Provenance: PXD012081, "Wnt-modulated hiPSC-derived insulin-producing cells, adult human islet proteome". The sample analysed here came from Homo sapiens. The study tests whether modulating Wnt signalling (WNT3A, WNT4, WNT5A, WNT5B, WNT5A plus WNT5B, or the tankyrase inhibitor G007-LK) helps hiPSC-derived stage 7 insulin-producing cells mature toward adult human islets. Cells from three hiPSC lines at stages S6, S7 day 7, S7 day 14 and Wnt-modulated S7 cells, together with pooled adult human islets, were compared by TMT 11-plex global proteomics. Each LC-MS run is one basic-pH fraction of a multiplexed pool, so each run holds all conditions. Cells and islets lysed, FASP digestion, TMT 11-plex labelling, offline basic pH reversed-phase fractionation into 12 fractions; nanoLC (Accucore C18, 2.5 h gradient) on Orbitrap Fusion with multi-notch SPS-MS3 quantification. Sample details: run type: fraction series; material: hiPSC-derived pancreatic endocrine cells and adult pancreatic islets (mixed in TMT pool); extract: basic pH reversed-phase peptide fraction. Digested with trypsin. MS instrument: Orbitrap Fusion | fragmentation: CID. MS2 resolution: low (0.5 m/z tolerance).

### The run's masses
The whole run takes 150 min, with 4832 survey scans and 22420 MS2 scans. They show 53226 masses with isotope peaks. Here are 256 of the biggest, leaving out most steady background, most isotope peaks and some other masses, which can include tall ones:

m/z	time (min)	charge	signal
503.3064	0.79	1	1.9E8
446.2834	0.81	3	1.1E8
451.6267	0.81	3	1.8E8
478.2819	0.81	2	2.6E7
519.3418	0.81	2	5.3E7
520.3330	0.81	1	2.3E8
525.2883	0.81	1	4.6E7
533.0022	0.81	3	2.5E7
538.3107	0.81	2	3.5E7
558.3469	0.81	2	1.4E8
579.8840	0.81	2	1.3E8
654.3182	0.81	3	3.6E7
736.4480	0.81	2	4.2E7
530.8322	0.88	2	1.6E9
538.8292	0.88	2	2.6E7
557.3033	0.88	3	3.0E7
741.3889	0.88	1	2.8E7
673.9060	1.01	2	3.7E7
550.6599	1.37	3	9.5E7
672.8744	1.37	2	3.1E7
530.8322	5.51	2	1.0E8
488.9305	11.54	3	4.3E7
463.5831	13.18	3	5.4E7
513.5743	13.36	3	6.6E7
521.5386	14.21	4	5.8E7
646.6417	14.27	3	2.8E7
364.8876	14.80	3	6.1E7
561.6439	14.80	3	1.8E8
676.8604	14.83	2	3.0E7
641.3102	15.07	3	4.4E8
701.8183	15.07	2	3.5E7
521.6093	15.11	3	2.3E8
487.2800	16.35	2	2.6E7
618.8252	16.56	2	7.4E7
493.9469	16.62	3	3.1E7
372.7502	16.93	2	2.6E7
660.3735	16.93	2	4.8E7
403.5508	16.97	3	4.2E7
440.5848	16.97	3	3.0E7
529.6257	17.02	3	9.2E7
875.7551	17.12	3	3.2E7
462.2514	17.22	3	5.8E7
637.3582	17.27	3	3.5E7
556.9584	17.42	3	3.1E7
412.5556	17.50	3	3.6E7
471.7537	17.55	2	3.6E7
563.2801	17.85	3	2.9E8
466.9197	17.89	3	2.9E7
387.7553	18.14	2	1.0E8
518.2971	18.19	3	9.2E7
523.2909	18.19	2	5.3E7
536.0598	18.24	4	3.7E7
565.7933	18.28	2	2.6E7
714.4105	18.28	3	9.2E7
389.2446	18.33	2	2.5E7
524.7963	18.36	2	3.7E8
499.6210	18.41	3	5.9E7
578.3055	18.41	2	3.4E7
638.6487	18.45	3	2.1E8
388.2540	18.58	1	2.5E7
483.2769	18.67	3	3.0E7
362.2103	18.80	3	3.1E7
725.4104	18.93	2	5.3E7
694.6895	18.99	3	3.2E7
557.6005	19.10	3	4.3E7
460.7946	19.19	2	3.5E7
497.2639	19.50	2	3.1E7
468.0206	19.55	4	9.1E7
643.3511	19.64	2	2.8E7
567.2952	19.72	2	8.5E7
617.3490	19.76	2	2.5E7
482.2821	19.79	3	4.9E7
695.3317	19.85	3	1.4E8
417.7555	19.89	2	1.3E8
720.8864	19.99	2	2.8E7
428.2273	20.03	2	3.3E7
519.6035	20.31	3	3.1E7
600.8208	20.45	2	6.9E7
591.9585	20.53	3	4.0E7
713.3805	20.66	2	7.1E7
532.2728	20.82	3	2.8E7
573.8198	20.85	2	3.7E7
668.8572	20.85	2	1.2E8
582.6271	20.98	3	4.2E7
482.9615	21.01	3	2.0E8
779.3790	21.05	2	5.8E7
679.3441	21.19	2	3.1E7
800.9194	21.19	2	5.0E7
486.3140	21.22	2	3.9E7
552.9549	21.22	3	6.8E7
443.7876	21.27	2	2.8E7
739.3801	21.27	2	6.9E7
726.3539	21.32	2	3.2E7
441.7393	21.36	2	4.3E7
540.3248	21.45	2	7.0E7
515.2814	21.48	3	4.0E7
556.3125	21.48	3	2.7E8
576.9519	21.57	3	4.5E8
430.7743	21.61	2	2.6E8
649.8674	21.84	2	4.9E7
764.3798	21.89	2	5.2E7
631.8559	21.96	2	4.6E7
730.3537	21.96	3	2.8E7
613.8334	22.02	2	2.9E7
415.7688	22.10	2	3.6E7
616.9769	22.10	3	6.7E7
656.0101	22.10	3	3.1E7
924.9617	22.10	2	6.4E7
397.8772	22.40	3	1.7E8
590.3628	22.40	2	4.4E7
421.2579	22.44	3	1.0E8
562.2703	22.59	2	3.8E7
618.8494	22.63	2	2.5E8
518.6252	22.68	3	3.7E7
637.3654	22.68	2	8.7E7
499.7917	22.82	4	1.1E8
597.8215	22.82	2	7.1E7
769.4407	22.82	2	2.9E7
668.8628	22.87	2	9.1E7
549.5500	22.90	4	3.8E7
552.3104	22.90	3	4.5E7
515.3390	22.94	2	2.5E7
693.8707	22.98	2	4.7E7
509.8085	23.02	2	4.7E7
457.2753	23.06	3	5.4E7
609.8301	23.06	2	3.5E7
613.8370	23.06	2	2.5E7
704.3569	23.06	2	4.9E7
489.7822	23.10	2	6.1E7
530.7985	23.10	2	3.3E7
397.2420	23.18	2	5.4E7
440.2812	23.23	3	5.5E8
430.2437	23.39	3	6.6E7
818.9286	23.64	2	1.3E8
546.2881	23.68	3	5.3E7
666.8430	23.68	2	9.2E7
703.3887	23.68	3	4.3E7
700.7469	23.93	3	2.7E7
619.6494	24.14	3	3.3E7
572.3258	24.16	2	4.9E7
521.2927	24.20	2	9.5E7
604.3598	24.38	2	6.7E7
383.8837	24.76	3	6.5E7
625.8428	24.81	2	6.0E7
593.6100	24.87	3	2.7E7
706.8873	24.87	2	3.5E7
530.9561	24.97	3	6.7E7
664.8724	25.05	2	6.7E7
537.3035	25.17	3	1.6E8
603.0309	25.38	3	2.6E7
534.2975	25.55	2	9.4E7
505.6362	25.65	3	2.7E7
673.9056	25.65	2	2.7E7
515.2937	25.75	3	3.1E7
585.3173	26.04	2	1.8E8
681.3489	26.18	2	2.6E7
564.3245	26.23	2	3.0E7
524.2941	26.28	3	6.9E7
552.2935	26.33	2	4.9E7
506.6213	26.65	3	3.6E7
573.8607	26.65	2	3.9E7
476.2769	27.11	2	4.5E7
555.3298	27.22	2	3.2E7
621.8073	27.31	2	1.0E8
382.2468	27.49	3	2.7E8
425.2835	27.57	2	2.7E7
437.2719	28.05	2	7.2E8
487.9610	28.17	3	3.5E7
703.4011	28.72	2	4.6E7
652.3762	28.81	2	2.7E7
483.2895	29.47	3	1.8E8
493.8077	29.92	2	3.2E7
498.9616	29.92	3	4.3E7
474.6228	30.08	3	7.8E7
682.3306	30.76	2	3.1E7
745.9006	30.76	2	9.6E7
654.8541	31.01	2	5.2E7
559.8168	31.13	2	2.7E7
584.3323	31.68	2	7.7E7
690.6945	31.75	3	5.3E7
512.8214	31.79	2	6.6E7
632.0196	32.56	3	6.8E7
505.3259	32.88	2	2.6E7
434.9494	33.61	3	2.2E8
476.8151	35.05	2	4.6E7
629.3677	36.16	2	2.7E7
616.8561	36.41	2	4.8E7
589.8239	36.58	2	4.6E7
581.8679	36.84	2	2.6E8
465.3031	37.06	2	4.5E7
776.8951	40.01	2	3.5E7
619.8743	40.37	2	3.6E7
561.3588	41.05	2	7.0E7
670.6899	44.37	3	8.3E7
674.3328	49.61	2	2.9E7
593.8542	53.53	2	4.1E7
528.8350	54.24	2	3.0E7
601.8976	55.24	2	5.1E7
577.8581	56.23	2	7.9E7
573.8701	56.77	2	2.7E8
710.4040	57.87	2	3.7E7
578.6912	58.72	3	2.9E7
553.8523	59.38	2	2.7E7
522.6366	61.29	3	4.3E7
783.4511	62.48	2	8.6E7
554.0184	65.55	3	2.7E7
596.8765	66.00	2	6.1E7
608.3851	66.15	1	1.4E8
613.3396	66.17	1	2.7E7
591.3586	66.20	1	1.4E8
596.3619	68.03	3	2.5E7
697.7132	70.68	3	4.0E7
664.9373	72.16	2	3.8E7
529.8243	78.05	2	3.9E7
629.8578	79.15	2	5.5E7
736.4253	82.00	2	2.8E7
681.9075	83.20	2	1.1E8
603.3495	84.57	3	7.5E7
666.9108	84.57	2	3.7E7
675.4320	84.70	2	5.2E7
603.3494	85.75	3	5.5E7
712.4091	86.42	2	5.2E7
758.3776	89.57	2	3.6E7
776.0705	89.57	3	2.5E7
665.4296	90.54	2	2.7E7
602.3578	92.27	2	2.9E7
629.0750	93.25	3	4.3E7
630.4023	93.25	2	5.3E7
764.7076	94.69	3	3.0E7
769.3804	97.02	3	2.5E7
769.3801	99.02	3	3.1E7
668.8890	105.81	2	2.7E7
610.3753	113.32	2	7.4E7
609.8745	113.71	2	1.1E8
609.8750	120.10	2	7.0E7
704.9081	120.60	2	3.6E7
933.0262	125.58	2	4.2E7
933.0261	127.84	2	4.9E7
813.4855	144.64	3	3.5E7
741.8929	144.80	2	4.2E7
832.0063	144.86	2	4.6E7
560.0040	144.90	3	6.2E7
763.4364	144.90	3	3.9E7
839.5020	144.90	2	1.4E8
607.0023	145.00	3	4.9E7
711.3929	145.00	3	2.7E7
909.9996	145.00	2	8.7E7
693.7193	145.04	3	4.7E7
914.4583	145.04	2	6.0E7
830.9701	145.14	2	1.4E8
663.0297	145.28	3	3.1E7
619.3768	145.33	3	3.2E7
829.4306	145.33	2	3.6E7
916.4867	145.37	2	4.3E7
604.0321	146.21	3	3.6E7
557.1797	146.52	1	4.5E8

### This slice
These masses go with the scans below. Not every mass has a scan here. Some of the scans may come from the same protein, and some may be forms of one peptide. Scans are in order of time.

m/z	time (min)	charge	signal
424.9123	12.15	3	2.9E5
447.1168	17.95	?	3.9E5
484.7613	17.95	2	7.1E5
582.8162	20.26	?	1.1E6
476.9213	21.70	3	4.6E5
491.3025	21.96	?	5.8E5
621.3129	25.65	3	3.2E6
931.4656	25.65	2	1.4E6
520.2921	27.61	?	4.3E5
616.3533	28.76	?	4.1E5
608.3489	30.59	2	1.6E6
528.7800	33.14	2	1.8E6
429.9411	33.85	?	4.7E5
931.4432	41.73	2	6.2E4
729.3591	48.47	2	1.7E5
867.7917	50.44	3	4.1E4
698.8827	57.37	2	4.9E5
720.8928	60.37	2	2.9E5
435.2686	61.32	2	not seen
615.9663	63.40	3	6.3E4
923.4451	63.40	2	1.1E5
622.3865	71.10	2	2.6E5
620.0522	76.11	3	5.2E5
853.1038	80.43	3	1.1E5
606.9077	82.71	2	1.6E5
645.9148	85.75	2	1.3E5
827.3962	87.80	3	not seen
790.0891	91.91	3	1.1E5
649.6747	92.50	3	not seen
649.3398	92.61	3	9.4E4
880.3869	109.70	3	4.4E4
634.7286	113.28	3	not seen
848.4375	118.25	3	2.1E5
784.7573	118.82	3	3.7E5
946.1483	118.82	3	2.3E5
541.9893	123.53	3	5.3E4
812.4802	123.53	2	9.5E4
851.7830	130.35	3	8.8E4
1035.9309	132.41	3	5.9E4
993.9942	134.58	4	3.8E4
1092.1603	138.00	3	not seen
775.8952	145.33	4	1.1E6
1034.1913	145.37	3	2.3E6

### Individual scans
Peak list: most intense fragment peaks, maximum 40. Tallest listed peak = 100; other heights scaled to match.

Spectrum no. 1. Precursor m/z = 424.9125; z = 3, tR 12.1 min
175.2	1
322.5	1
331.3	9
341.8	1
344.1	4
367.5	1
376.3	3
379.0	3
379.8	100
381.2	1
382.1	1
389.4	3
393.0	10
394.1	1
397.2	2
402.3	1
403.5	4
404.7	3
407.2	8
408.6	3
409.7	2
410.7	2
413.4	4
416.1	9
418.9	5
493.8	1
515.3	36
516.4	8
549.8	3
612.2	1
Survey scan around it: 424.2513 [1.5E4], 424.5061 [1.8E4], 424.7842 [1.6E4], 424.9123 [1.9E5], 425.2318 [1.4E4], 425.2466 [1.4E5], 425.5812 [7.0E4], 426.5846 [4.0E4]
Leading candidate: [TMT6plex]-QREN[Deamidated]GVALR
Confidence: favoured, 80%
Protein: 4'-phosphopantetheine phosphatase (PANK4, Q9NVE7), if the peptide is right
Matched peaks:
379.8 b4 2+
515.3 y5
516.4 y5 13C
549.8 b8 2+
408.6 b5 2+

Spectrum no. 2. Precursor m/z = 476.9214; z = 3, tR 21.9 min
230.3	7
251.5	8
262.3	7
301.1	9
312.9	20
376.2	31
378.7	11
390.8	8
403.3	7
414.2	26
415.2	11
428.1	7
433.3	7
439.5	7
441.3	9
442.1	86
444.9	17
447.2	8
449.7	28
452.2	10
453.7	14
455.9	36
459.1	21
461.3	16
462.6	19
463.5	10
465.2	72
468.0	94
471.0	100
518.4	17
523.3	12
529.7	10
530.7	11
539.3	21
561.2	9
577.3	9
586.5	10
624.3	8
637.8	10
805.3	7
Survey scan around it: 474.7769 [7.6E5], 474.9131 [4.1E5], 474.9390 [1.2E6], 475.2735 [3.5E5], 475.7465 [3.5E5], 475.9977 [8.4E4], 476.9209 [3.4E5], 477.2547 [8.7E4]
Leading candidate: [TMT6plex]-ALM[Oxidation]DETM[Oxidation]K[TMT6plex]
Confidence: secure, 99%
Protein: Apolipoprotein E (APOE, P02649)
Matched peaks:
471.0 precursor-H2O 3+
376.2 y1
414.2 b2
312.9 y3 2+
518.4 b7-H2O 2+
444.9 b6-H2O 2+
453.7 b6 2+
523.3 y2
301.1 b1
561.2 b3
624.3 y3
262.3 y2 2+
403.3 b5 2+
805.3 b5

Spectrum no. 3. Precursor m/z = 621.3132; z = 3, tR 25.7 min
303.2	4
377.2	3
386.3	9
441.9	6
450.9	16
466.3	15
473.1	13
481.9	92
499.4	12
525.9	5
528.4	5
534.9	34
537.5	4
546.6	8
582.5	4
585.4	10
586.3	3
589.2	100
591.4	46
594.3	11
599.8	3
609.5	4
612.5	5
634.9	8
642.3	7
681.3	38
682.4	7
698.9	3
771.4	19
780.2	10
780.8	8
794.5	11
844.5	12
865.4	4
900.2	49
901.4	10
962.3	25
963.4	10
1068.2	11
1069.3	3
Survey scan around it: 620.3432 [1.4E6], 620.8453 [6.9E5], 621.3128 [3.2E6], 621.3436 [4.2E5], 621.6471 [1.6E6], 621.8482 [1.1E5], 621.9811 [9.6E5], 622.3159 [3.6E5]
Leading candidate: [TMT6plex]-GPSGGGEEPALSQYQR
Confidence: secure, 99%
Protein: Nuclear pore complex protein Nup88 (NUP88, Q99567)
Matched peaks:
481.9 y8 2+
900.2 b8
591.4 b11 2+
681.3 y5
534.9 b10 2+
962.3 y8
771.4 b7
450.9 b8 2+
466.3 y3
844.5 b15 2+
499.4 b9 2+
794.5 y6
594.3 y4
901.4 b8 13C
963.4 y8 13C
585.4 b5
386.3 b7 2+
634.9 b12 2+
780.8 b14 2+
546.6 y9 2+
642.3 b6
682.4 y5 13C
441.9 b8-H2O 2+
525.9 b10-H2O 2+
528.4 b4
865.4 y7
537.5 y9-H2O 2+
303.2 y2
582.5 b11-H2O 2+
586.3 b5 13C
698.9 b13 2+

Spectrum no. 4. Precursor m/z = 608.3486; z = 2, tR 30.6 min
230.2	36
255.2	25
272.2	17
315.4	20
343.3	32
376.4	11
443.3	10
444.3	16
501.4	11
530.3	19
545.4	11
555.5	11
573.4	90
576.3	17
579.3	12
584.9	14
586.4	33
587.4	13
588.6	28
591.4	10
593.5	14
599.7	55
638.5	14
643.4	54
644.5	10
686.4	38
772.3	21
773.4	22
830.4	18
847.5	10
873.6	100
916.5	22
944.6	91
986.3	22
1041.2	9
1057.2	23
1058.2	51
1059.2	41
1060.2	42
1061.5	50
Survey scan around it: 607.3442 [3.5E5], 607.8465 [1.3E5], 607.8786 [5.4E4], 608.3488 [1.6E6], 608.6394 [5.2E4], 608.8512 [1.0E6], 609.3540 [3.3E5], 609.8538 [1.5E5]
Leading candidate: [TMT6plex]-LTELSGNPR
Confidence: secure, 99%
Protein: General transcription factor IIH subunit 2-like protein (GTF2H2C, Q6P1K8) (or a close relative)
Matched peaks:
873.6 y8
944.6 b7
573.4 b3
599.7 precursor-H2O 2+
643.4 y6
686.4 b4
343.3 b1
255.2 y2-NH3
773.4 b5
772.3 y7
315.4 a1
530.3 y5
272.2 y2
444.3 b2
545.4 a3
644.5 y6 13C
443.3 y4

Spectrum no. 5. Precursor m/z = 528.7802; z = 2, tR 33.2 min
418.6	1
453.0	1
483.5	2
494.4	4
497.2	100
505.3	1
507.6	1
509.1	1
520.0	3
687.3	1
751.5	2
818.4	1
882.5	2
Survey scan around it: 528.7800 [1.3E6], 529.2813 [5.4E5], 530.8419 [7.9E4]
Leading candidate: [TMT6plex]-GM[Oxidation]GFLMR
Confidence: favoured, 70%
Competing matches: [TMT6plex]-GMGFLM[Oxidation]R, outside chance, 20%
Protein: Stalled ribosome sensor GCN1 (GCN1, Q92616)
Matched peaks under the best match:
520.0 precursor-H2O 2+

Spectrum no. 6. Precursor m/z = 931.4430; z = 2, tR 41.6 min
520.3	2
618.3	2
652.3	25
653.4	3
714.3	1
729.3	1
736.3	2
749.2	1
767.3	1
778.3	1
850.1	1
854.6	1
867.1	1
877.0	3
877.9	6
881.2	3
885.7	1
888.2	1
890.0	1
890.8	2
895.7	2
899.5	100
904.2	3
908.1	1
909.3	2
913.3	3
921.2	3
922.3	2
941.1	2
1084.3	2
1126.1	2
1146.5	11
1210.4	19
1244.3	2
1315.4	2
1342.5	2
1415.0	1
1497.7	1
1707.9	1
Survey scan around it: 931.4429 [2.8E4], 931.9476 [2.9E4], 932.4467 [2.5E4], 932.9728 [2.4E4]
Leading candidate: [TMT6plex]-AM[Oxidation]VAC[Carbamidomethyl]YPGN[Deamidated]GTGYVR
Confidence: secure, 98%
Protein: Egl nine homolog 1 (EGLN1, Q9GZT9) (or a close relative)
Matched peaks:
652.3 y6
1210.4 b9
913.3 a6
904.2 y9-NH3
653.4 y6 13C
921.2 y9
1315.4 y12

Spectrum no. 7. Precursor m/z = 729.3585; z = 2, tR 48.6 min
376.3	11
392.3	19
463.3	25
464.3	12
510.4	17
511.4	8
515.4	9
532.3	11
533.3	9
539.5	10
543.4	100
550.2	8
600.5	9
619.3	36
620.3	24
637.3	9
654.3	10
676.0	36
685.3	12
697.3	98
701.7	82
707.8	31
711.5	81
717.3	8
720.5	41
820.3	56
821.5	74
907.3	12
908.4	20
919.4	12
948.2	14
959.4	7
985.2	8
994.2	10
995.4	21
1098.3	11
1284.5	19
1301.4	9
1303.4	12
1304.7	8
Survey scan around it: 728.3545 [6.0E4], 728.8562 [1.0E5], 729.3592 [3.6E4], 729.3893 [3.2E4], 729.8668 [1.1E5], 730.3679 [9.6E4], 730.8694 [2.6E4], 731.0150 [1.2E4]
Leading candidate: no reliable match

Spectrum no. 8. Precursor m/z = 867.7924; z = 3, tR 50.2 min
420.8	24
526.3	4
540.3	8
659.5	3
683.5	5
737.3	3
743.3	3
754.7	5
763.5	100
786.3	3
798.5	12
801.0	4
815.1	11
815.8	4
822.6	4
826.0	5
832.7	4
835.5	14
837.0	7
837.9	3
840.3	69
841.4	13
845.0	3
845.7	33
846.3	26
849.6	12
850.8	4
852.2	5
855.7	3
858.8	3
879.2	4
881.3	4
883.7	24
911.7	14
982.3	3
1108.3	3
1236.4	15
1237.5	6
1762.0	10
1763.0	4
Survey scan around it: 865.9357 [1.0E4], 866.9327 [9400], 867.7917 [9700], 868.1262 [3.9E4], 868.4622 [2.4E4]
Leading candidate: [TMT6plex]-LPSPTSAPQQPASQAAPPTQGQGR
Confidence: probable, 90%
Protein: Synapsin-1 (SYN1, P17600)
Matched peaks:
840.3 y8
845.7 b15 2+
420.8 y8 2+
883.7 b7
911.7 y9
841.4 y8 13C
1762.0 b16
837.0 b15-H2O 2+
683.5 y14 2+
1763.0 b16 13C
822.6 y8-H2O
743.3 y7

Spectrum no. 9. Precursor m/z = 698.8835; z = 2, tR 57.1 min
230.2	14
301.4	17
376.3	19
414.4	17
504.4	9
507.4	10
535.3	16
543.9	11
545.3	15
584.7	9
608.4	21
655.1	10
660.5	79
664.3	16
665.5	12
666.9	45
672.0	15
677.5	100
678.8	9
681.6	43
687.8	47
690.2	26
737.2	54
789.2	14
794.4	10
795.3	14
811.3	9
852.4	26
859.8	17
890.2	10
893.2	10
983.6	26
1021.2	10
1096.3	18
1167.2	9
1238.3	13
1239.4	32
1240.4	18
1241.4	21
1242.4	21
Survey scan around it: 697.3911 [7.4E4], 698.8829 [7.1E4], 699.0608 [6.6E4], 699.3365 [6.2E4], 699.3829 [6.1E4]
Relative to scan 2, this peptide measures about 31.99 Da lighter. Shared peaks include scan 2's b1, b2 and y1.
Leading candidate: [TMT6plex]-ALMDETMK[TMT6plex]
Confidence: secure, 99%
Protein: Apolipoprotein E (APOE, P02649)
Matched peaks:
660.5 b4
737.2 y4
852.4 y5
690.2 precursor-H2O 2+
983.6 y6
608.4 y3
376.3 y1
301.4 b1
414.4 b2
545.3 b3
789.2 b5
507.4 y2

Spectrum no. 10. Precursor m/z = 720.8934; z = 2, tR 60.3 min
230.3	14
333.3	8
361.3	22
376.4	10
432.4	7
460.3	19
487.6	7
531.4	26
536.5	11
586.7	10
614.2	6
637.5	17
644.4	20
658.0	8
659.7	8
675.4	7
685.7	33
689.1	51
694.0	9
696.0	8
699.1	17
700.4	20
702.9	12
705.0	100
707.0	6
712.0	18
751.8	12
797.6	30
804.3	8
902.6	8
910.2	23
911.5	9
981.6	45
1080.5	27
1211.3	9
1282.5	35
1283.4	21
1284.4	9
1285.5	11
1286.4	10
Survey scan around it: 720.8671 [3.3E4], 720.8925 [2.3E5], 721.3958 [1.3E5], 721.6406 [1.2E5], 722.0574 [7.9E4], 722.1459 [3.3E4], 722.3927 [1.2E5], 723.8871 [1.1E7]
Leading candidate: [TMT6plex]-MVALC[Carbamidomethyl]TC[Carbamidomethyl]K[TMT6plex]
Confidence: secure, 99%
Protein: CDGSH iron-sulfur domain-containing protein 3, mitochondrial (CISD3, P0C7P0)
Matched peaks:
981.6 y6
797.6 y4
1080.5 y7
531.4 b3
361.3 b1
644.4 b4
460.3 b2
712.0 precursor-H2O 2+
637.5 y3
536.5 y2
376.4 y1
333.3 a1
804.3 b5
432.4 a2

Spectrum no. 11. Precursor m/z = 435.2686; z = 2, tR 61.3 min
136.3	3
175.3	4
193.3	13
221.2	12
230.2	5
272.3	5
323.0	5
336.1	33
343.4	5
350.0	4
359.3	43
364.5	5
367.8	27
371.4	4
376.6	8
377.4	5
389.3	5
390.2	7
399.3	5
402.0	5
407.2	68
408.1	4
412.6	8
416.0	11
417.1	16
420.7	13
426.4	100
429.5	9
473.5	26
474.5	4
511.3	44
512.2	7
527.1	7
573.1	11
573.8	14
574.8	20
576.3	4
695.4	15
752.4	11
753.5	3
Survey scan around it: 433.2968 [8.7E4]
Leading candidate: [TMT6plex]-IPAPSGV
Confidence: favoured, 75%
Protein: General transcription factor IIH subunit 2-like protein (GTF2H2C, Q6P1K8) (or a close relative), if the peptide is right
Matched peaks:
426.4 precursor-H2O 2+
511.3 b3
359.3 y4
695.4 b5
752.4 b6
512.2 b3 13C
753.5 b6 13C

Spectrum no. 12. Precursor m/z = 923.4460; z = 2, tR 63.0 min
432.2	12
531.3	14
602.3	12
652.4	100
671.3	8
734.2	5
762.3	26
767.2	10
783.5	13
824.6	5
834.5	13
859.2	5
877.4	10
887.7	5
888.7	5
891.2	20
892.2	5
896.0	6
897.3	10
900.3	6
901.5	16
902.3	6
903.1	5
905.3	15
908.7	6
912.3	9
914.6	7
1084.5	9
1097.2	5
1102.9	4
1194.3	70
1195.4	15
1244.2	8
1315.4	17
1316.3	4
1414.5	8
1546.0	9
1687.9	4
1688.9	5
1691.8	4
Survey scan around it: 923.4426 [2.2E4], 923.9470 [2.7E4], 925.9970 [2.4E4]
Against scan 6, the neutral mass is about 15.99 Da lighter. The peaks in common include scan 6's y6 and y12. Shifted by that mass: scan 6's b9 to 1194.3.
Leading candidate: [TMT6plex]-AMVAC[Carbamidomethyl]YPGN[Deamidated]GTGYVR
Confidence: secure, 99%
Protein: Egl nine homolog 1 (EGLN1, Q9GZT9) (or a close relative)
Matched peaks:
652.4 y6
1194.3 b9
762.3 b5
1315.4 y12
1195.4 b9 13C
531.3 b3
432.2 b2
602.3 b4
897.3 a6
767.2 y7
1084.5 y10
1414.5 y13
914.6 precursor-H2O 2+
734.2 a5
1316.3 y12 13C

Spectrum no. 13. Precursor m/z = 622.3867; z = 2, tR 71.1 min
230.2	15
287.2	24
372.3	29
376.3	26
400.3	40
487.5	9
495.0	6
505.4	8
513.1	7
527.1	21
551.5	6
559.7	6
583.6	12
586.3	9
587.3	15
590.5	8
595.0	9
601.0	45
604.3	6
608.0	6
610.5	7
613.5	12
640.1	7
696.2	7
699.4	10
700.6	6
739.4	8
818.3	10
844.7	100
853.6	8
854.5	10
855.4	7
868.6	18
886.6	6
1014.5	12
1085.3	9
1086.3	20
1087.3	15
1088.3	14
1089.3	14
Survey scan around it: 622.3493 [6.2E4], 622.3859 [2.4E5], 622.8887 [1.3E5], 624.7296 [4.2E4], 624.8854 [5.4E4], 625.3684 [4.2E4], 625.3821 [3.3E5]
Leading candidate: [TMT6plex]-GLPELEK[TMT6plex]
Confidence: uncertain, 40%
Protein: Mitogen-activated protein kinase 12 (MAPK12, P53778), if the peptide is right
Matched peaks:
844.7 y5
400.3 b2
372.3 a2
376.3 y1
287.2 b1
868.6 b6
613.5 precursor-H2O 2+
487.5 y2-H2O
505.4 y2
739.4 b5

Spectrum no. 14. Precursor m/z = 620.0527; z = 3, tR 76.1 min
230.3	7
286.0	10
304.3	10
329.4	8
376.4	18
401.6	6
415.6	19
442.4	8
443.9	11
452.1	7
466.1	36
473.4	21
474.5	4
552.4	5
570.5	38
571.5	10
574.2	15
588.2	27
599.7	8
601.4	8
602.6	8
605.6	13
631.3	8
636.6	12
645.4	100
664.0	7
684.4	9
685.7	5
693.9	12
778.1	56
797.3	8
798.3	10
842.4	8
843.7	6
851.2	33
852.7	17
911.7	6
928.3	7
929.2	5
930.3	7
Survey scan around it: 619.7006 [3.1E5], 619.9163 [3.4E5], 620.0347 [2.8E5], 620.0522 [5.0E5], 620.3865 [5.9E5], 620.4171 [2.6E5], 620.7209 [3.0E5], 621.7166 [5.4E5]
Leading candidate: [TMT6plex]-LK[TMT6plex]ETPFNPPK[TMT6plex]
Confidence: secure, 99%
Protein: Poly(A)-specific ribonuclease PARN (PARN, O95453)
Matched peaks:
645.4 b7 2+
570.5 y3
466.1 b4 2+
588.2 b6 2+
473.4 y2
415.6 b3 2+
376.4 y1
693.9 b8 2+
571.5 y3 13C
286.0 y3 2+
684.4 y4
911.7 y6-NH3
552.4 y3-H2O
474.5 y2 13C

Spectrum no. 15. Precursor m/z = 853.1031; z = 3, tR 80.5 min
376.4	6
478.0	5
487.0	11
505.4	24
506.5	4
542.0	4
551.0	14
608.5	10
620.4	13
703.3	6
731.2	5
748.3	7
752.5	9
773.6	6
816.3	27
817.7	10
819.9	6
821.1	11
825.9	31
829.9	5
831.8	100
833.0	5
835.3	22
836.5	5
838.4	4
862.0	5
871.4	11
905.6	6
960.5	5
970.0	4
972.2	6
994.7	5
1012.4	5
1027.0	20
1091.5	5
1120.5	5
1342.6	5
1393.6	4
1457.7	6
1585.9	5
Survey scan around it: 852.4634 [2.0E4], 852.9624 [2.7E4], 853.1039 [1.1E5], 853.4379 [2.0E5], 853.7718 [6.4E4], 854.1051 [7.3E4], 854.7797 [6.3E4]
Leading candidate: [TMT6plex]-NVM[Oxidation]LLPVGSADDGAHSQN[Deamidated]EK[TMT6plex]
Confidence: secure, 98%
Protein: Cytosolic non-specific dipeptidase (CNDP2, Q96KP4)
Matched peaks:
816.3 b5
505.4 y2
835.3 y5
1027.0 b18 2+
551.0 y8 2+
620.4 y3
871.4 y15 2+
487.0 y6 2+
608.5 y9 2+
748.3 y4
905.6 b16 2+
1457.7 b12
703.3 b4
376.4 y1
773.6 y13 2+
994.7 b7-H2O
1585.9 b14
1091.5 b19 2+
960.5 b17-H2O 2+
1012.4 b7
836.5 y5 13C
862.0 b15 2+
1342.6 b11
506.5 y2 13C

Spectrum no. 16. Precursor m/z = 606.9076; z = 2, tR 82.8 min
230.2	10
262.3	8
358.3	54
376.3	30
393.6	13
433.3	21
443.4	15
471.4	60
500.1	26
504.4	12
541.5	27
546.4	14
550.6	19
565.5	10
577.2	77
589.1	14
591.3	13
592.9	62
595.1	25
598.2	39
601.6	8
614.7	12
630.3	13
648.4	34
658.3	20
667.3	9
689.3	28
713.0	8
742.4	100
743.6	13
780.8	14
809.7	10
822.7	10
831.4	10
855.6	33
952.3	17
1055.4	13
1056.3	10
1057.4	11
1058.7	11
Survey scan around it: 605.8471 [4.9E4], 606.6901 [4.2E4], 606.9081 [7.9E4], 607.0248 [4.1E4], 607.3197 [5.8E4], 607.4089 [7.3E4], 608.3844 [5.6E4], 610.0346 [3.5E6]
Leading candidate: [TMT6plex]-QLPVLGK[TMT6plex]
Confidence: secure, 98%
Protein: GON-4-like protein (GON4L, Q3T8J9) (or a close relative)
Matched peaks:
742.4 y5
471.4 b2
358.3 b1
598.2 precursor-H2O 2+
855.6 y6
376.3 y1
433.3 y2
443.4 a2
546.4 y3
743.6 y5 13C
667.3 b4

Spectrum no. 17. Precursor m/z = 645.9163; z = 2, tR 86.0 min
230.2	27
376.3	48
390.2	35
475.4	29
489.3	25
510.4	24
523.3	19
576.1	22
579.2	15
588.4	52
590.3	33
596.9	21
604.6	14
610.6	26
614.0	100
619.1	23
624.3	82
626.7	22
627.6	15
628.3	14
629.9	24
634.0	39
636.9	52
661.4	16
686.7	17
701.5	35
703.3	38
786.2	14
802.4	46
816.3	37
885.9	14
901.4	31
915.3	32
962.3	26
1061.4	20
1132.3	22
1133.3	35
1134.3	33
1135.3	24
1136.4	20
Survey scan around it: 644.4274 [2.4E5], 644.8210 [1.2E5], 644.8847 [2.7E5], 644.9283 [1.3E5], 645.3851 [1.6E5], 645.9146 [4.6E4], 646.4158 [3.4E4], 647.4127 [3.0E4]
Leading candidate: [TMT6plex]-C[Carbamidomethyl]VTILVK[TMT6plex]
Confidence: secure, 99%
Protein: Small subunit processome component 20 homolog (UTP20, O75691)
Matched peaks:
588.4 y3
636.9 precursor-H2O 2+
376.3 y1
802.4 y5
703.3 b4
816.3 b5
390.2 b1
701.5 y4
590.3 b3
915.3 b6
901.4 y6
475.4 y2
489.3 b2

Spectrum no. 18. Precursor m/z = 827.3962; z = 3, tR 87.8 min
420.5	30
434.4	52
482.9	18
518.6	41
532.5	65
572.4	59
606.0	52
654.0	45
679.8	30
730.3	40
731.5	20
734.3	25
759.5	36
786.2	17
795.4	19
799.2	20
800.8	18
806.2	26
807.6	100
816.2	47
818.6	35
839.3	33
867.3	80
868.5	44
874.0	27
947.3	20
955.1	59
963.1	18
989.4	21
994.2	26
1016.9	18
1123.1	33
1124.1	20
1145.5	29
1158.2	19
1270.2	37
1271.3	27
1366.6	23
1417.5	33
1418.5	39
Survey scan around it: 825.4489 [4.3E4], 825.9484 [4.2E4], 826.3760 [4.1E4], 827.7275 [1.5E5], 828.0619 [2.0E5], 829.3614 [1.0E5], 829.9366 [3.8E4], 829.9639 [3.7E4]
Leading candidate: [TMT6plex]-NLDTGHPVFFC[Carbamidomethyl]NDC[Carbamidomethyl]ASQIR
Confidence: secure, 99%
Protein: Teashirt homolog 3 (TSHZ3, Q63HK5)
Matched peaks:
807.6 y13 2+
867.3 b6
532.5 b8 2+
572.4 b3
955.1 y16 2+
606.0 b9 2+
434.4 b6 2+
816.2 b12 2+
730.3 b5
1270.2 y10
759.5 b11 2+
1123.1 y9
1417.5 y11
679.8 b10 2+
874.0 b13 2+
1271.3 y10 13C
734.3 y6
989.4 b15 2+
731.5 b5 13C
1124.1 y9 13C
947.3 b7-NH3
482.9 b7 2+
963.1 y8

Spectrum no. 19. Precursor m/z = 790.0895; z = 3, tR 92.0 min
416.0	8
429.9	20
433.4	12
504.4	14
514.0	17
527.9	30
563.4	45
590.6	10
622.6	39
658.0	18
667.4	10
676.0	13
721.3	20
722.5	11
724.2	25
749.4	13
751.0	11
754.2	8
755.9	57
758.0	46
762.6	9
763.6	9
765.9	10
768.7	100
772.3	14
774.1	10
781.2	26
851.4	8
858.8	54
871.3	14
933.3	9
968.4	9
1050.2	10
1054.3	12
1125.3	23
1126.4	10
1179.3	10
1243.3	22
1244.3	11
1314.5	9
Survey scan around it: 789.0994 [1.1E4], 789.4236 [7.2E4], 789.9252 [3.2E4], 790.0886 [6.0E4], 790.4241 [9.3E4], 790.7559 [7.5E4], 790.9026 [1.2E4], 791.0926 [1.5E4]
Leading candidate: [TMT6plex]-YGLSAHPVAPQM[Oxidation]FGYAGK[TMT6plex]
Confidence: secure, 99%
Protein: Sterol carrier protein 2 (SCP2, P22307)
Matched peaks:
755.9 y12 2+
563.4 b9 2+
622.6 y9 2+
527.9 b8 2+
724.2 y5
1243.3 y9
429.9 b6 2+
721.3 b5
658.0 y10 2+
871.3 y6
504.4 y3
749.4 b12 2+
676.0 b11 2+
1054.3 b8
433.4 y2
1244.3 y9 13C
667.4 y4
933.3 b15 2+
1314.5 y10
968.4 b16 2+
851.4 b14 2+

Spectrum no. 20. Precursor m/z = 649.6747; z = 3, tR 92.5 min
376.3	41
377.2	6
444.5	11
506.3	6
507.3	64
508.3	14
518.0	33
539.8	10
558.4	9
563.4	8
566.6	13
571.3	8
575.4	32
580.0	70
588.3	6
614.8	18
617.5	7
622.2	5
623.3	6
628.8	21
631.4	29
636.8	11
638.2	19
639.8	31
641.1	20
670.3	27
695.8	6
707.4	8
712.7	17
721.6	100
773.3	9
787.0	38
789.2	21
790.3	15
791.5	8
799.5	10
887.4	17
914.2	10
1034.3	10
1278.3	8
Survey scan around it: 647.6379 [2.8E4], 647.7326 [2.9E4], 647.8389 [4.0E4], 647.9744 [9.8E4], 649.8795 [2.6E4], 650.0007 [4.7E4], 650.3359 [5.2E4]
Leading candidate: [TMT6plex]-VC[Carbamidomethyl]SVNPPSAIEM[Oxidation]QLR selected as M+1
Confidence: uncertain, 40%
Protein: Protein ITPRID2 (ITPRID2, P28290), if the peptide is right
Matched peaks:
789.2 b5
636.8 y11 2+
558.4 b3-H2O
571.3 b9 2+
563.4 y4

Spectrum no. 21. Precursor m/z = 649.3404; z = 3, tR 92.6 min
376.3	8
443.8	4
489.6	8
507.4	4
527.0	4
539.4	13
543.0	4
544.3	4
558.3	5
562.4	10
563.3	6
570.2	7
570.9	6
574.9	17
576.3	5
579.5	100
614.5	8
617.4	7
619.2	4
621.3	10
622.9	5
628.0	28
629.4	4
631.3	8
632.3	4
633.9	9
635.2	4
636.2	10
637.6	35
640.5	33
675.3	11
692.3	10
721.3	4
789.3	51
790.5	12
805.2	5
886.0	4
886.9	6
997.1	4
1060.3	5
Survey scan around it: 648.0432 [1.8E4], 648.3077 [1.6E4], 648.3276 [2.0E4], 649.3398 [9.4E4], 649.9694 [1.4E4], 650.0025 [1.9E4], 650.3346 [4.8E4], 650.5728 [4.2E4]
Leading candidate: [TMT6plex]-VC[Carbamidomethyl]SVNPPSAIEM[Oxidation]QLR
Confidence: secure, 99%
Protein: Protein ITPRID2 (ITPRID2, P28290)
Matched peaks:
579.5 y10 2+
789.3 b5
628.0 b10 2+
790.5 b5 13C
675.3 b4
636.2 y11 2+
692.3 y5
562.4 b9-H2O 2+
558.3 b3-H2O
576.3 b3
805.2 y6

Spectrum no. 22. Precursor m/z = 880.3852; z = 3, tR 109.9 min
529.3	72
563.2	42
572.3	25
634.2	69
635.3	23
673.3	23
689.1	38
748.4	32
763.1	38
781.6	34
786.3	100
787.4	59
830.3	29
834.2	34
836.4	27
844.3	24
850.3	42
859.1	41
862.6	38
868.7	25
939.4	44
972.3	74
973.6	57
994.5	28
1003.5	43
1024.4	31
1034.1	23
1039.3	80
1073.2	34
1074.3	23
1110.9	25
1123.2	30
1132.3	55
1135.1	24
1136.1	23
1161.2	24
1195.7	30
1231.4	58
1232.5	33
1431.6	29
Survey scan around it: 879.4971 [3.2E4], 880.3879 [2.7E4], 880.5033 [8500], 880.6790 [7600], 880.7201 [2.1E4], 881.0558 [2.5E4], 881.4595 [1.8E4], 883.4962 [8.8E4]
Leading candidate: [TMT6plex]-DNLTLWTSDTQGDEAEAGEGGEN[Deamidated]
Confidence: favoured, 70%
Protein: 14-3-3 protein zeta/delta (YWHAZ, P63104), if the peptide is right
Matched peaks:
786.3 b5
1039.3 b17 2+
972.3 b6
634.2 y7
787.4 b5 13C
1132.3 b19 2+
939.4 b15 2+
1003.5 b16 2+
563.2 y6
763.1 y8
834.2 y9
781.6 b12 2+
1123.2 b19-H2O 2+
830.3 b13-H2O 2+ or b13-NH3 2+
994.5 b16-H2O 2+
572.3 b3
1135.1 y12
673.3 b4
635.3 y7 13C

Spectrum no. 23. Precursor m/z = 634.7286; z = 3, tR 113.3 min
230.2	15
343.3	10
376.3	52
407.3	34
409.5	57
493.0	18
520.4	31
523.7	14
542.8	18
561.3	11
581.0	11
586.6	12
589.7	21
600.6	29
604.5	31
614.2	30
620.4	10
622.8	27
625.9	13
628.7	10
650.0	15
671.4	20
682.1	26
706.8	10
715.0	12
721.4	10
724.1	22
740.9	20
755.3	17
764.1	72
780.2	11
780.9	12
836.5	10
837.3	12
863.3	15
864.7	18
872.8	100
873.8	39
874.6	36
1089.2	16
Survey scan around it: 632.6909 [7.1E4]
Leading candidate: [TMT6plex]-LLK[TMT6plex]PEC[Carbamidomethyl]VLDK[TMT6plex]
Confidence: secure, 99%
Protein: Stalled ribosome sensor GCN1 (GCN1, Q92616)
Matched peaks:
764.1 b9 2+
376.3 y1
407.3 b3 2+
604.5 y3
520.4 b5 2+
600.6 b6 2+
724.1 y8 2+
650.0 b7 2+
863.3 y5
715.0 y8-H2O 2+
780.9 y9 2+
706.8 b8 2+
343.3 b1
628.7 precursor-H2O 3+

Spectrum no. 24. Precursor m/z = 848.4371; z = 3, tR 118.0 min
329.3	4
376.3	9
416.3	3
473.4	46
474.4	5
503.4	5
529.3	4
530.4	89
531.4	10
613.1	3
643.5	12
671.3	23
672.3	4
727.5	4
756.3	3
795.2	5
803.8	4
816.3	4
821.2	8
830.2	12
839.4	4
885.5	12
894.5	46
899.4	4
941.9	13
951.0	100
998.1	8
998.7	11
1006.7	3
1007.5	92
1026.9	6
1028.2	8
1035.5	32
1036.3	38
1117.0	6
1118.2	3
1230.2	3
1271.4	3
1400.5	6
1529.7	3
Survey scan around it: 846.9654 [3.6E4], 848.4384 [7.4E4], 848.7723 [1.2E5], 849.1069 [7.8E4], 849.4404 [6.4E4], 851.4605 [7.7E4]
Leading candidate: [TMT6plex]-VSSPAPMEGGEEEEELLGPK[TMT6plex]
Confidence: secure, 99%
Protein: AT-rich interactive domain-containing protein 1A (ARID1A, O14497)
Matched peaks:
951.0 b16 2+
1007.5 b17 2+
530.4 y3
473.4 y2
894.5 b15 2+
1036.3 b18 2+
671.3 b5
941.9 b16-H2O 2+
643.5 y4
885.5 y6
830.2 b14 2+
998.7 b17-H2O 2+
531.4 y3 13C
376.3 y1
1400.5 b12
1026.9 b18-H2O 2+
474.4 y2 13C
503.4 b3
899.4 b7
329.3 b1
672.3 b5 13C
1529.7 b13
416.3 b2

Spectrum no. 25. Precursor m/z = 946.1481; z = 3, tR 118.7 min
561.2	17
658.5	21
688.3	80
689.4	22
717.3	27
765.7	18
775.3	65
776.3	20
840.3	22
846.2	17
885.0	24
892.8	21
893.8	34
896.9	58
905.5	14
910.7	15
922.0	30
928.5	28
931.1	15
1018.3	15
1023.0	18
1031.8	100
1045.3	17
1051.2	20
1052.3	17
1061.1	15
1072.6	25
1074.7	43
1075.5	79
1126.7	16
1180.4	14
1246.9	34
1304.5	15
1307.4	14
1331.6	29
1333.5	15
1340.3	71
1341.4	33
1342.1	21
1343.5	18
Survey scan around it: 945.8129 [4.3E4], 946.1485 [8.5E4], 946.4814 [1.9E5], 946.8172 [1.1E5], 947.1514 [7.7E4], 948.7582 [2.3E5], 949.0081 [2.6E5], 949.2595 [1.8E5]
Leading candidate: [TMT6plex]-DSEVDFEQQWNALK[TMT6plex]PNTNSR
Confidence: secure, 99%
Protein: Serine/threonine-protein kinase LMTK2 (LMTK2, Q8IWU2)
Matched peaks:
1031.8 y15 2+
688.3 y6
1075.5 b14 2+
775.3 b5
896.9 b13 2+
893.8 y13 2+
1246.9 y19 2+
1331.6 b19 2+
689.4 y6 13C
1051.2 b7
776.3 b5 13C
765.7 y11 2+
1343.5 y10
1045.3 y7
561.2 b3
1180.4 b16 2+
1307.4 b9

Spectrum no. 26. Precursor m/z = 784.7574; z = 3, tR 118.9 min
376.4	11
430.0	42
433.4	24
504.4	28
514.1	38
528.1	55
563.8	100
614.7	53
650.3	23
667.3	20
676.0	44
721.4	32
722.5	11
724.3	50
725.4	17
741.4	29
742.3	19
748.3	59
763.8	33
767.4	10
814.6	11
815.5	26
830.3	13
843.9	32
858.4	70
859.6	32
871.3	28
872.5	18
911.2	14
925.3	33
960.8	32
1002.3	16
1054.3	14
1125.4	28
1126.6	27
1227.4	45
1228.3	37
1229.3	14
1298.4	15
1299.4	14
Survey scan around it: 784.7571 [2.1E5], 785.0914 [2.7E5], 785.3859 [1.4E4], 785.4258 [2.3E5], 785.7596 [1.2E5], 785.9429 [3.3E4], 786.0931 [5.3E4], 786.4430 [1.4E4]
Compared with scan 19, the neutral mass is about 16.00 Da lighter. Recurring here: scan 19's b8 2+, b9 2+, b11 2+, y2, y3, y4, y5 and y6. Shifted by that mass, divided by the ion's charge: that scan's b12 2+ to 741.4, b14 2+ to 843.9, b15 2+ to 925.3, b16 2+ to 960.8, y9 to 1227.4.
Leading candidate: [TMT6plex]-YGLSAHPVAPQMFGYAGK[TMT6plex]
Confidence: secure, 99%
Protein: Sterol carrier protein 2 (SCP2, P22307)
Matched peaks:
563.8 b9 2+
858.4 b6
748.3 y12 2+
528.1 b8 2+
614.7 y9 2+
724.3 y5
1227.4 y9
676.0 b11 2+
430.0 b6 2+
1228.3 y9 13C
925.3 b15 2+
843.9 b14 2+
960.8 b16 2+
721.4 b5
741.4 b12 2+
871.3 y6
504.4 y3
1125.4 b9
433.4 y2
667.3 y4
725.4 y5 13C
1002.3 y7
1298.4 y10
1299.4 y10 13C
1054.3 b8
830.3 a6
376.4 y1
722.5 b5 13C

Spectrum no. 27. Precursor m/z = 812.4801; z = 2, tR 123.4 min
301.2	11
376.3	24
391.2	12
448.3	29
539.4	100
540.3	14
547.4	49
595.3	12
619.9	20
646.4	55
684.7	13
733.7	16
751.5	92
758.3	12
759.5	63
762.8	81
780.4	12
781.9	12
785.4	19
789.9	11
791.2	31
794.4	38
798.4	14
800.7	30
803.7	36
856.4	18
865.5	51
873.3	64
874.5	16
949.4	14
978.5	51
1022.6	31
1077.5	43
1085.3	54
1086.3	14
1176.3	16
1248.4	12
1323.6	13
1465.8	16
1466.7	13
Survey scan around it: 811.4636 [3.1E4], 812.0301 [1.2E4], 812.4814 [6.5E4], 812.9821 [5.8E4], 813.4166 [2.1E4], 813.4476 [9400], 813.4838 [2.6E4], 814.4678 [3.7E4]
Leading candidate: [TMT6plex]-AFVVLNPDYK[TMT6plex]
Confidence: secure, 99%
Protein: Acyl-coenzyme A synthetase ACSM3, mitochondrial (ACSM3, Q53FZ2)
Matched peaks:
539.4 y2
751.5 y4
759.5 b5
646.4 b4
865.5 y5
978.5 y6
547.4 b3
1077.5 y7
803.7 precursor-H2O 2+
448.3 b2
376.3 y1
540.3 y2 13C
301.2 b1

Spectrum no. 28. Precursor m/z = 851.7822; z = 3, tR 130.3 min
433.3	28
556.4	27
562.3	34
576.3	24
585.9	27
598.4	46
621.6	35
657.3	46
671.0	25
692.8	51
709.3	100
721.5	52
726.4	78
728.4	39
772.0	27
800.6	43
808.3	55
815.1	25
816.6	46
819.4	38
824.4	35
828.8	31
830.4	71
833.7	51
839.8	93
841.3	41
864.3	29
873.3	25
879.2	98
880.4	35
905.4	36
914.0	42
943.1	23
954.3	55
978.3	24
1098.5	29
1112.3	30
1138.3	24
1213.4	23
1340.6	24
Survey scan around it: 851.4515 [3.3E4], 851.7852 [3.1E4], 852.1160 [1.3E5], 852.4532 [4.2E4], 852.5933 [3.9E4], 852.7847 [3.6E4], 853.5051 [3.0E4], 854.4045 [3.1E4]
Leading candidate: [TMT6plex]-GAVVGIDLGTTN[Deamidated]SC[Carbamidomethyl]VAVM[Oxidation]EGK[TMT6plex]
Confidence: probable, 95%
Protein: Stress-70 protein, mitochondrial (HSPA9, P38646)
Matched peaks:
709.3 y4
879.2 y6
726.4 b6
808.3 y5
954.3 b8
721.5 y11 2+
598.4 b11-H2O 2+
800.6 y13 2+
914.0 b17-H2O 2+ or y15 2+
841.3 b7
880.4 y6 13C
562.3 y3
828.8 b15-H2O 2+
1112.3 b10
864.3 b16-H2O 2+
1098.5 y19 2+
433.3 y2
772.0 y12 2+
556.4 b4 or b10 2+
873.3 b16 2+
671.0 y10 2+
978.3 y7
1138.3 y8
1340.6 y10
1213.4 b11

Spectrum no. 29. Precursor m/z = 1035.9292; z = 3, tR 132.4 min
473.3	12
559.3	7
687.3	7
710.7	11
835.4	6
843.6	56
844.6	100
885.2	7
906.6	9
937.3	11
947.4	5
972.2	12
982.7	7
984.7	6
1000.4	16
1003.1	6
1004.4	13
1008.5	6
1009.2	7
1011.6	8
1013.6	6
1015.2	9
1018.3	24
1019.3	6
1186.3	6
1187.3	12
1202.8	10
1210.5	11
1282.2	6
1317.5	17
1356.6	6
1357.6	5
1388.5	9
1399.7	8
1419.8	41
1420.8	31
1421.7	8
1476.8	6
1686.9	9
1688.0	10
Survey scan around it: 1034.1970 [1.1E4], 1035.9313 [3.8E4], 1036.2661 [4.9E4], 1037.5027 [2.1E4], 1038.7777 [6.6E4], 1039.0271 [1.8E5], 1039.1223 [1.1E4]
Leading candidate: [TMT6plex]-TPSGDLAITEK[TMT6plex]DPPGVGVAGVAAAPK[TMT6plex]
Confidence: probable, 90%
Protein: Tyrosine-protein kinase ABL2 (ABL2, P42684)
Matched peaks:
843.6 a7 or b12 2+
1419.8 y14
1420.8 y14 13C
1317.5 b24 2+
473.3 y2
1210.5 y21 2+ or b21 2+
710.7 y14 2+
1688.0 b12 13C
1388.5 y25 2+
1686.9 b12
1011.6 y17 2+
687.3 b5
984.7 b8

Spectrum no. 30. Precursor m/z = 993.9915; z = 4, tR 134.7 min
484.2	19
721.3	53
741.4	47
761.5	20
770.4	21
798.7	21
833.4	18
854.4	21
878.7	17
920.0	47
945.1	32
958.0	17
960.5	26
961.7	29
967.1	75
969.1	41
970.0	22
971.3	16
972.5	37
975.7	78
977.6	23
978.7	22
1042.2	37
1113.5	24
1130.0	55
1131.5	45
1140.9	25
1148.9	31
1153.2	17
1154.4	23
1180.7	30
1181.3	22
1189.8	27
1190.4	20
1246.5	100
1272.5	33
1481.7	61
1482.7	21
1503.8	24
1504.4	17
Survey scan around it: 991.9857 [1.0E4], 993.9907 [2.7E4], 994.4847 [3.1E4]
Leading candidate: [TMT6plex]-SAVQGPPERDLC[Carbamidomethyl]GC[Carbamidomethyl]YSVSSVLPGC[Carbamidomethyl]AEPWNHGK[TMT6plex]
Confidence: probable, 90%
Protein: Immunoglobulin heavy constant alpha 1 (IGHA1, P01876)
Matched peaks:
1246.5 b21 2+
1481.7 y11
741.4 y11 2+ or a6
1131.5 b19-H2O 2+
960.5 b15 2+
1140.9 b19 2+
1503.8 b26 2+
977.6 b8-H2O
1181.3 b20-H2O 2+ or b30 3+
770.4 b12 2+
1482.7 y11 13C
1190.4 b20 2+
484.2 y6 2+

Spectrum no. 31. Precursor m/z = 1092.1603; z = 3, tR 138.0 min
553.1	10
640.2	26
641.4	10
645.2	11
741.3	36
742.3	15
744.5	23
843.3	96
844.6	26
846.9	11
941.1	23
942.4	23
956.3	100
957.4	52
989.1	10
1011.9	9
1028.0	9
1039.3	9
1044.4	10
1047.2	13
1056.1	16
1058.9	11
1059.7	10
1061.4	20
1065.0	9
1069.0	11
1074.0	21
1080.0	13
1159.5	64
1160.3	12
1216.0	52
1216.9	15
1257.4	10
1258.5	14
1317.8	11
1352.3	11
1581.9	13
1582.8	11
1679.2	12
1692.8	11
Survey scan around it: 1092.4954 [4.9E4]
Leading candidate: [TMT6plex]-DGDGAVVLPNEDAVC[Carbamidomethyl]DC[Carbamidomethyl]STQSLTSC[Carbamidomethyl]FAR selected as M+1
Confidence: probable, 90%
Protein: Microtubule cross-linking factor 2 (MTCL2, O94964)
Matched peaks:
956.3 b8
843.3 b7
1159.5 y20 2+
957.4 b8 13C
1216.0 y21 2+
741.3 y6
640.2 y5
744.5 b6
742.3 y6 13C
1581.9 b14
1692.8 y14
846.9 y14 2+
1352.3 b24-H2O 2+
645.2 b5
1317.8 b23 2+
1582.8 b14 13C
553.1 y4
641.4 y5 13C
1257.4 y11

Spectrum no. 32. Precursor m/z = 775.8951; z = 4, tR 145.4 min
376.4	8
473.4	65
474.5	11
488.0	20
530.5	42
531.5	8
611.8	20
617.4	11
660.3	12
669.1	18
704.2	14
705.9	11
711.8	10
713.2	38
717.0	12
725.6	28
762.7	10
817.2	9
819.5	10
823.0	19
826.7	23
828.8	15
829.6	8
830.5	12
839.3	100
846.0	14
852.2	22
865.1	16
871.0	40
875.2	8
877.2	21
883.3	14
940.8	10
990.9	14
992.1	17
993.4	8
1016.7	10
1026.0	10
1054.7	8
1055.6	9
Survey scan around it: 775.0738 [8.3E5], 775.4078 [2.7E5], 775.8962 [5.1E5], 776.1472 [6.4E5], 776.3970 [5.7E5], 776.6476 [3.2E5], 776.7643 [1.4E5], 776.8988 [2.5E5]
Leading candidate: [TMT6plex]-C[Carbamidomethyl]ELSSSVQTDINLPYLTMDSSGPK[TMT6plex]
Confidence: secure, 99%
Protein: Stress-70 protein, mitochondrial (HSPA9, P38646)
Matched peaks:
839.3 b13 2+
473.4 y2
530.5 y3
713.2 y11 2+
826.7 y13 2+
883.3 y14 2+
617.4 y4
474.5 y2 13C
940.8 y15 2+
1026.0 b16 2+
1016.7 b16-H2O 2+
819.5 y6
376.4 y1
531.5 y3 13C

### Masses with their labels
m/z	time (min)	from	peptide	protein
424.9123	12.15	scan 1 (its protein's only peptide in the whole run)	[TMT6plex]-QREN[Deamidated]GVALR (uncertain)	PANK4, if the peptide is right (rests on one peptide)
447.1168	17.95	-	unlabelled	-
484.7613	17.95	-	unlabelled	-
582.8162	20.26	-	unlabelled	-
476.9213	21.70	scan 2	[TMT6plex]-ALM[Oxidation]DETM[Oxidation]K[TMT6plex]	APOE
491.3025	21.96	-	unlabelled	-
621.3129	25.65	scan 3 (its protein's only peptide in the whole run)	[TMT6plex]-GPSGGGEEPALSQYQR	NUP88 (rests on one peptide)
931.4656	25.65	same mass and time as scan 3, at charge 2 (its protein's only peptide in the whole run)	[TMT6plex]-GPSGGGEEPALSQYQR	NUP88 (rests on one peptide)
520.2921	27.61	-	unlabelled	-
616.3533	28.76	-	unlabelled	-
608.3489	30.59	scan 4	[TMT6plex]-LTELSGNPR	GTF2H2C (or a close relative)
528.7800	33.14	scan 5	[TMT6plex]-GM[Oxidation]GFLMR (site uncertain)	GCN1
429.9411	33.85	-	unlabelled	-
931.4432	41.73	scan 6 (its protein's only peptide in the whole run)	[TMT6plex]-AM[Oxidation]VAC[Carbamidomethyl]YPGN[Deamidated]GTGYVR	EGLN1 (or a close relative) (rests on one peptide)
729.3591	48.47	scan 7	unlabelled	-
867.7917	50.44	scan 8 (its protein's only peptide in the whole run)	[TMT6plex]-LPSPTSAPQQPASQAAPPTQGQGR	SYN1 (rests on one peptide)
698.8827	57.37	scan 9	[TMT6plex]-ALMDETMK[TMT6plex]	APOE
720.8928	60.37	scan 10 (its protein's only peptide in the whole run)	[TMT6plex]-MVALC[Carbamidomethyl]TC[Carbamidomethyl]K[TMT6plex]	CISD3 (rests on one peptide)
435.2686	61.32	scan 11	[TMT6plex]-IPAPSGV (uncertain)	GTF2H2C (or a close relative), if the peptide is right
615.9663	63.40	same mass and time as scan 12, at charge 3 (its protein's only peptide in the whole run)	[TMT6plex]-AMVAC[Carbamidomethyl]YPGN[Deamidated]GTGYVR	EGLN1 (or a close relative) (rests on one peptide)
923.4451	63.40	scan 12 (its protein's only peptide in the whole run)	[TMT6plex]-AMVAC[Carbamidomethyl]YPGN[Deamidated]GTGYVR	EGLN1 (or a close relative) (rests on one peptide)
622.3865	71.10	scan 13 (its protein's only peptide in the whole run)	[TMT6plex]-GLPELEK[TMT6plex] (only a guess)	MAPK12, if the peptide is right (rests on one peptide)
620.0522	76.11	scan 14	[TMT6plex]-LK[TMT6plex]ETPFNPPK[TMT6plex]	PARN
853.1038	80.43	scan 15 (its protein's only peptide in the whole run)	[TMT6plex]-NVM[Oxidation]LLPVGSADDGAHSQN[Deamidated]EK[TMT6plex]	CNDP2 (rests on one peptide)
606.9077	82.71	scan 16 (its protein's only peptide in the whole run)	[TMT6plex]-QLPVLGK[TMT6plex]	GON4L (or a close relative) (rests on one peptide)
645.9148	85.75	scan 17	[TMT6plex]-C[Carbamidomethyl]VTILVK[TMT6plex]	UTP20
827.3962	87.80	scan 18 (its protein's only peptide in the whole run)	[TMT6plex]-NLDTGHPVFFC[Carbamidomethyl]NDC[Carbamidomethyl]ASQIR	TSHZ3 (rests on one peptide)
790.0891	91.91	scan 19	[TMT6plex]-YGLSAHPVAPQM[Oxidation]FGYAGK[TMT6plex]	SCP2
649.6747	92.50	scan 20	[TMT6plex]-VC[Carbamidomethyl]SVNPPSAIEM[Oxidation]QLR selected as M+1 (only a guess)	ITPRID2, if the peptide is right
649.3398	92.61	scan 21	[TMT6plex]-VC[Carbamidomethyl]SVNPPSAIEM[Oxidation]QLR	ITPRID2
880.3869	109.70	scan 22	[TMT6plex]-DNLTLWTSDTQGDEAEAGEGGEN[Deamidated] (uncertain)	YWHAZ, if the peptide is right
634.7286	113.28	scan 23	[TMT6plex]-LLK[TMT6plex]PEC[Carbamidomethyl]VLDK[TMT6plex]	GCN1
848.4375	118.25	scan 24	[TMT6plex]-VSSPAPMEGGEEEEELLGPK[TMT6plex]	ARID1A
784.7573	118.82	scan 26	[TMT6plex]-YGLSAHPVAPQMFGYAGK[TMT6plex]	SCP2
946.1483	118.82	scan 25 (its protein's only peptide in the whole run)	[TMT6plex]-DSEVDFEQQWNALK[TMT6plex]PNTNSR	LMTK2 (rests on one peptide)
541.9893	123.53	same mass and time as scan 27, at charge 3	[TMT6plex]-AFVVLNPDYK[TMT6plex]	ACSM3
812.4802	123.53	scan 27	[TMT6plex]-AFVVLNPDYK[TMT6plex]	ACSM3
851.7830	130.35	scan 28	[TMT6plex]-GAVVGIDLGTTN[Deamidated]SC[Carbamidomethyl]VAVM[Oxidation]EGK[TMT6plex]	HSPA9
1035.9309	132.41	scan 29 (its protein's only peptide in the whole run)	[TMT6plex]-TPSGDLAITEK[TMT6plex]DPPGVGVAGVAAAPK[TMT6plex]	ABL2 (rests on one peptide)
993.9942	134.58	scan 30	[TMT6plex]-SAVQGPPERDLC[Carbamidomethyl]GC[Carbamidomethyl]YSVSSVLPGC[Carbamidomethyl]AEPWNHGK[TMT6plex]	IGHA1
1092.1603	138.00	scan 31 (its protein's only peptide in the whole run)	[TMT6plex]-DGDGAVVLPNEDAVC[Carbamidomethyl]DC[Carbamidomethyl]STQSLTSC[Carbamidomethyl]FAR selected as M+1	MTCL2 (rests on one peptide)
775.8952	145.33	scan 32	[TMT6plex]-C[Carbamidomethyl]ELSSSVQTDINLPYLTMDSSGPK[TMT6plex]	HSPA9
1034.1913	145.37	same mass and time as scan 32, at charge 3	[TMT6plex]-C[Carbamidomethyl]ELSSSVQTDINLPYLTMDSSGPK[TMT6plex]	HSPA9

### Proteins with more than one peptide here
- Scans 5 and 23: 2 peptides of Stalled ribosome sensor GCN1 (GCN1, Q92616). These scans cover residues 927-936 and 2531-2537 of its 2671 residues.
- Scans 28 and 32: 2 peptides of Stress-70 protein, mitochondrial (HSPA9, P38646). These scans cover residues 53-73 and 317-340 of its 679 residues.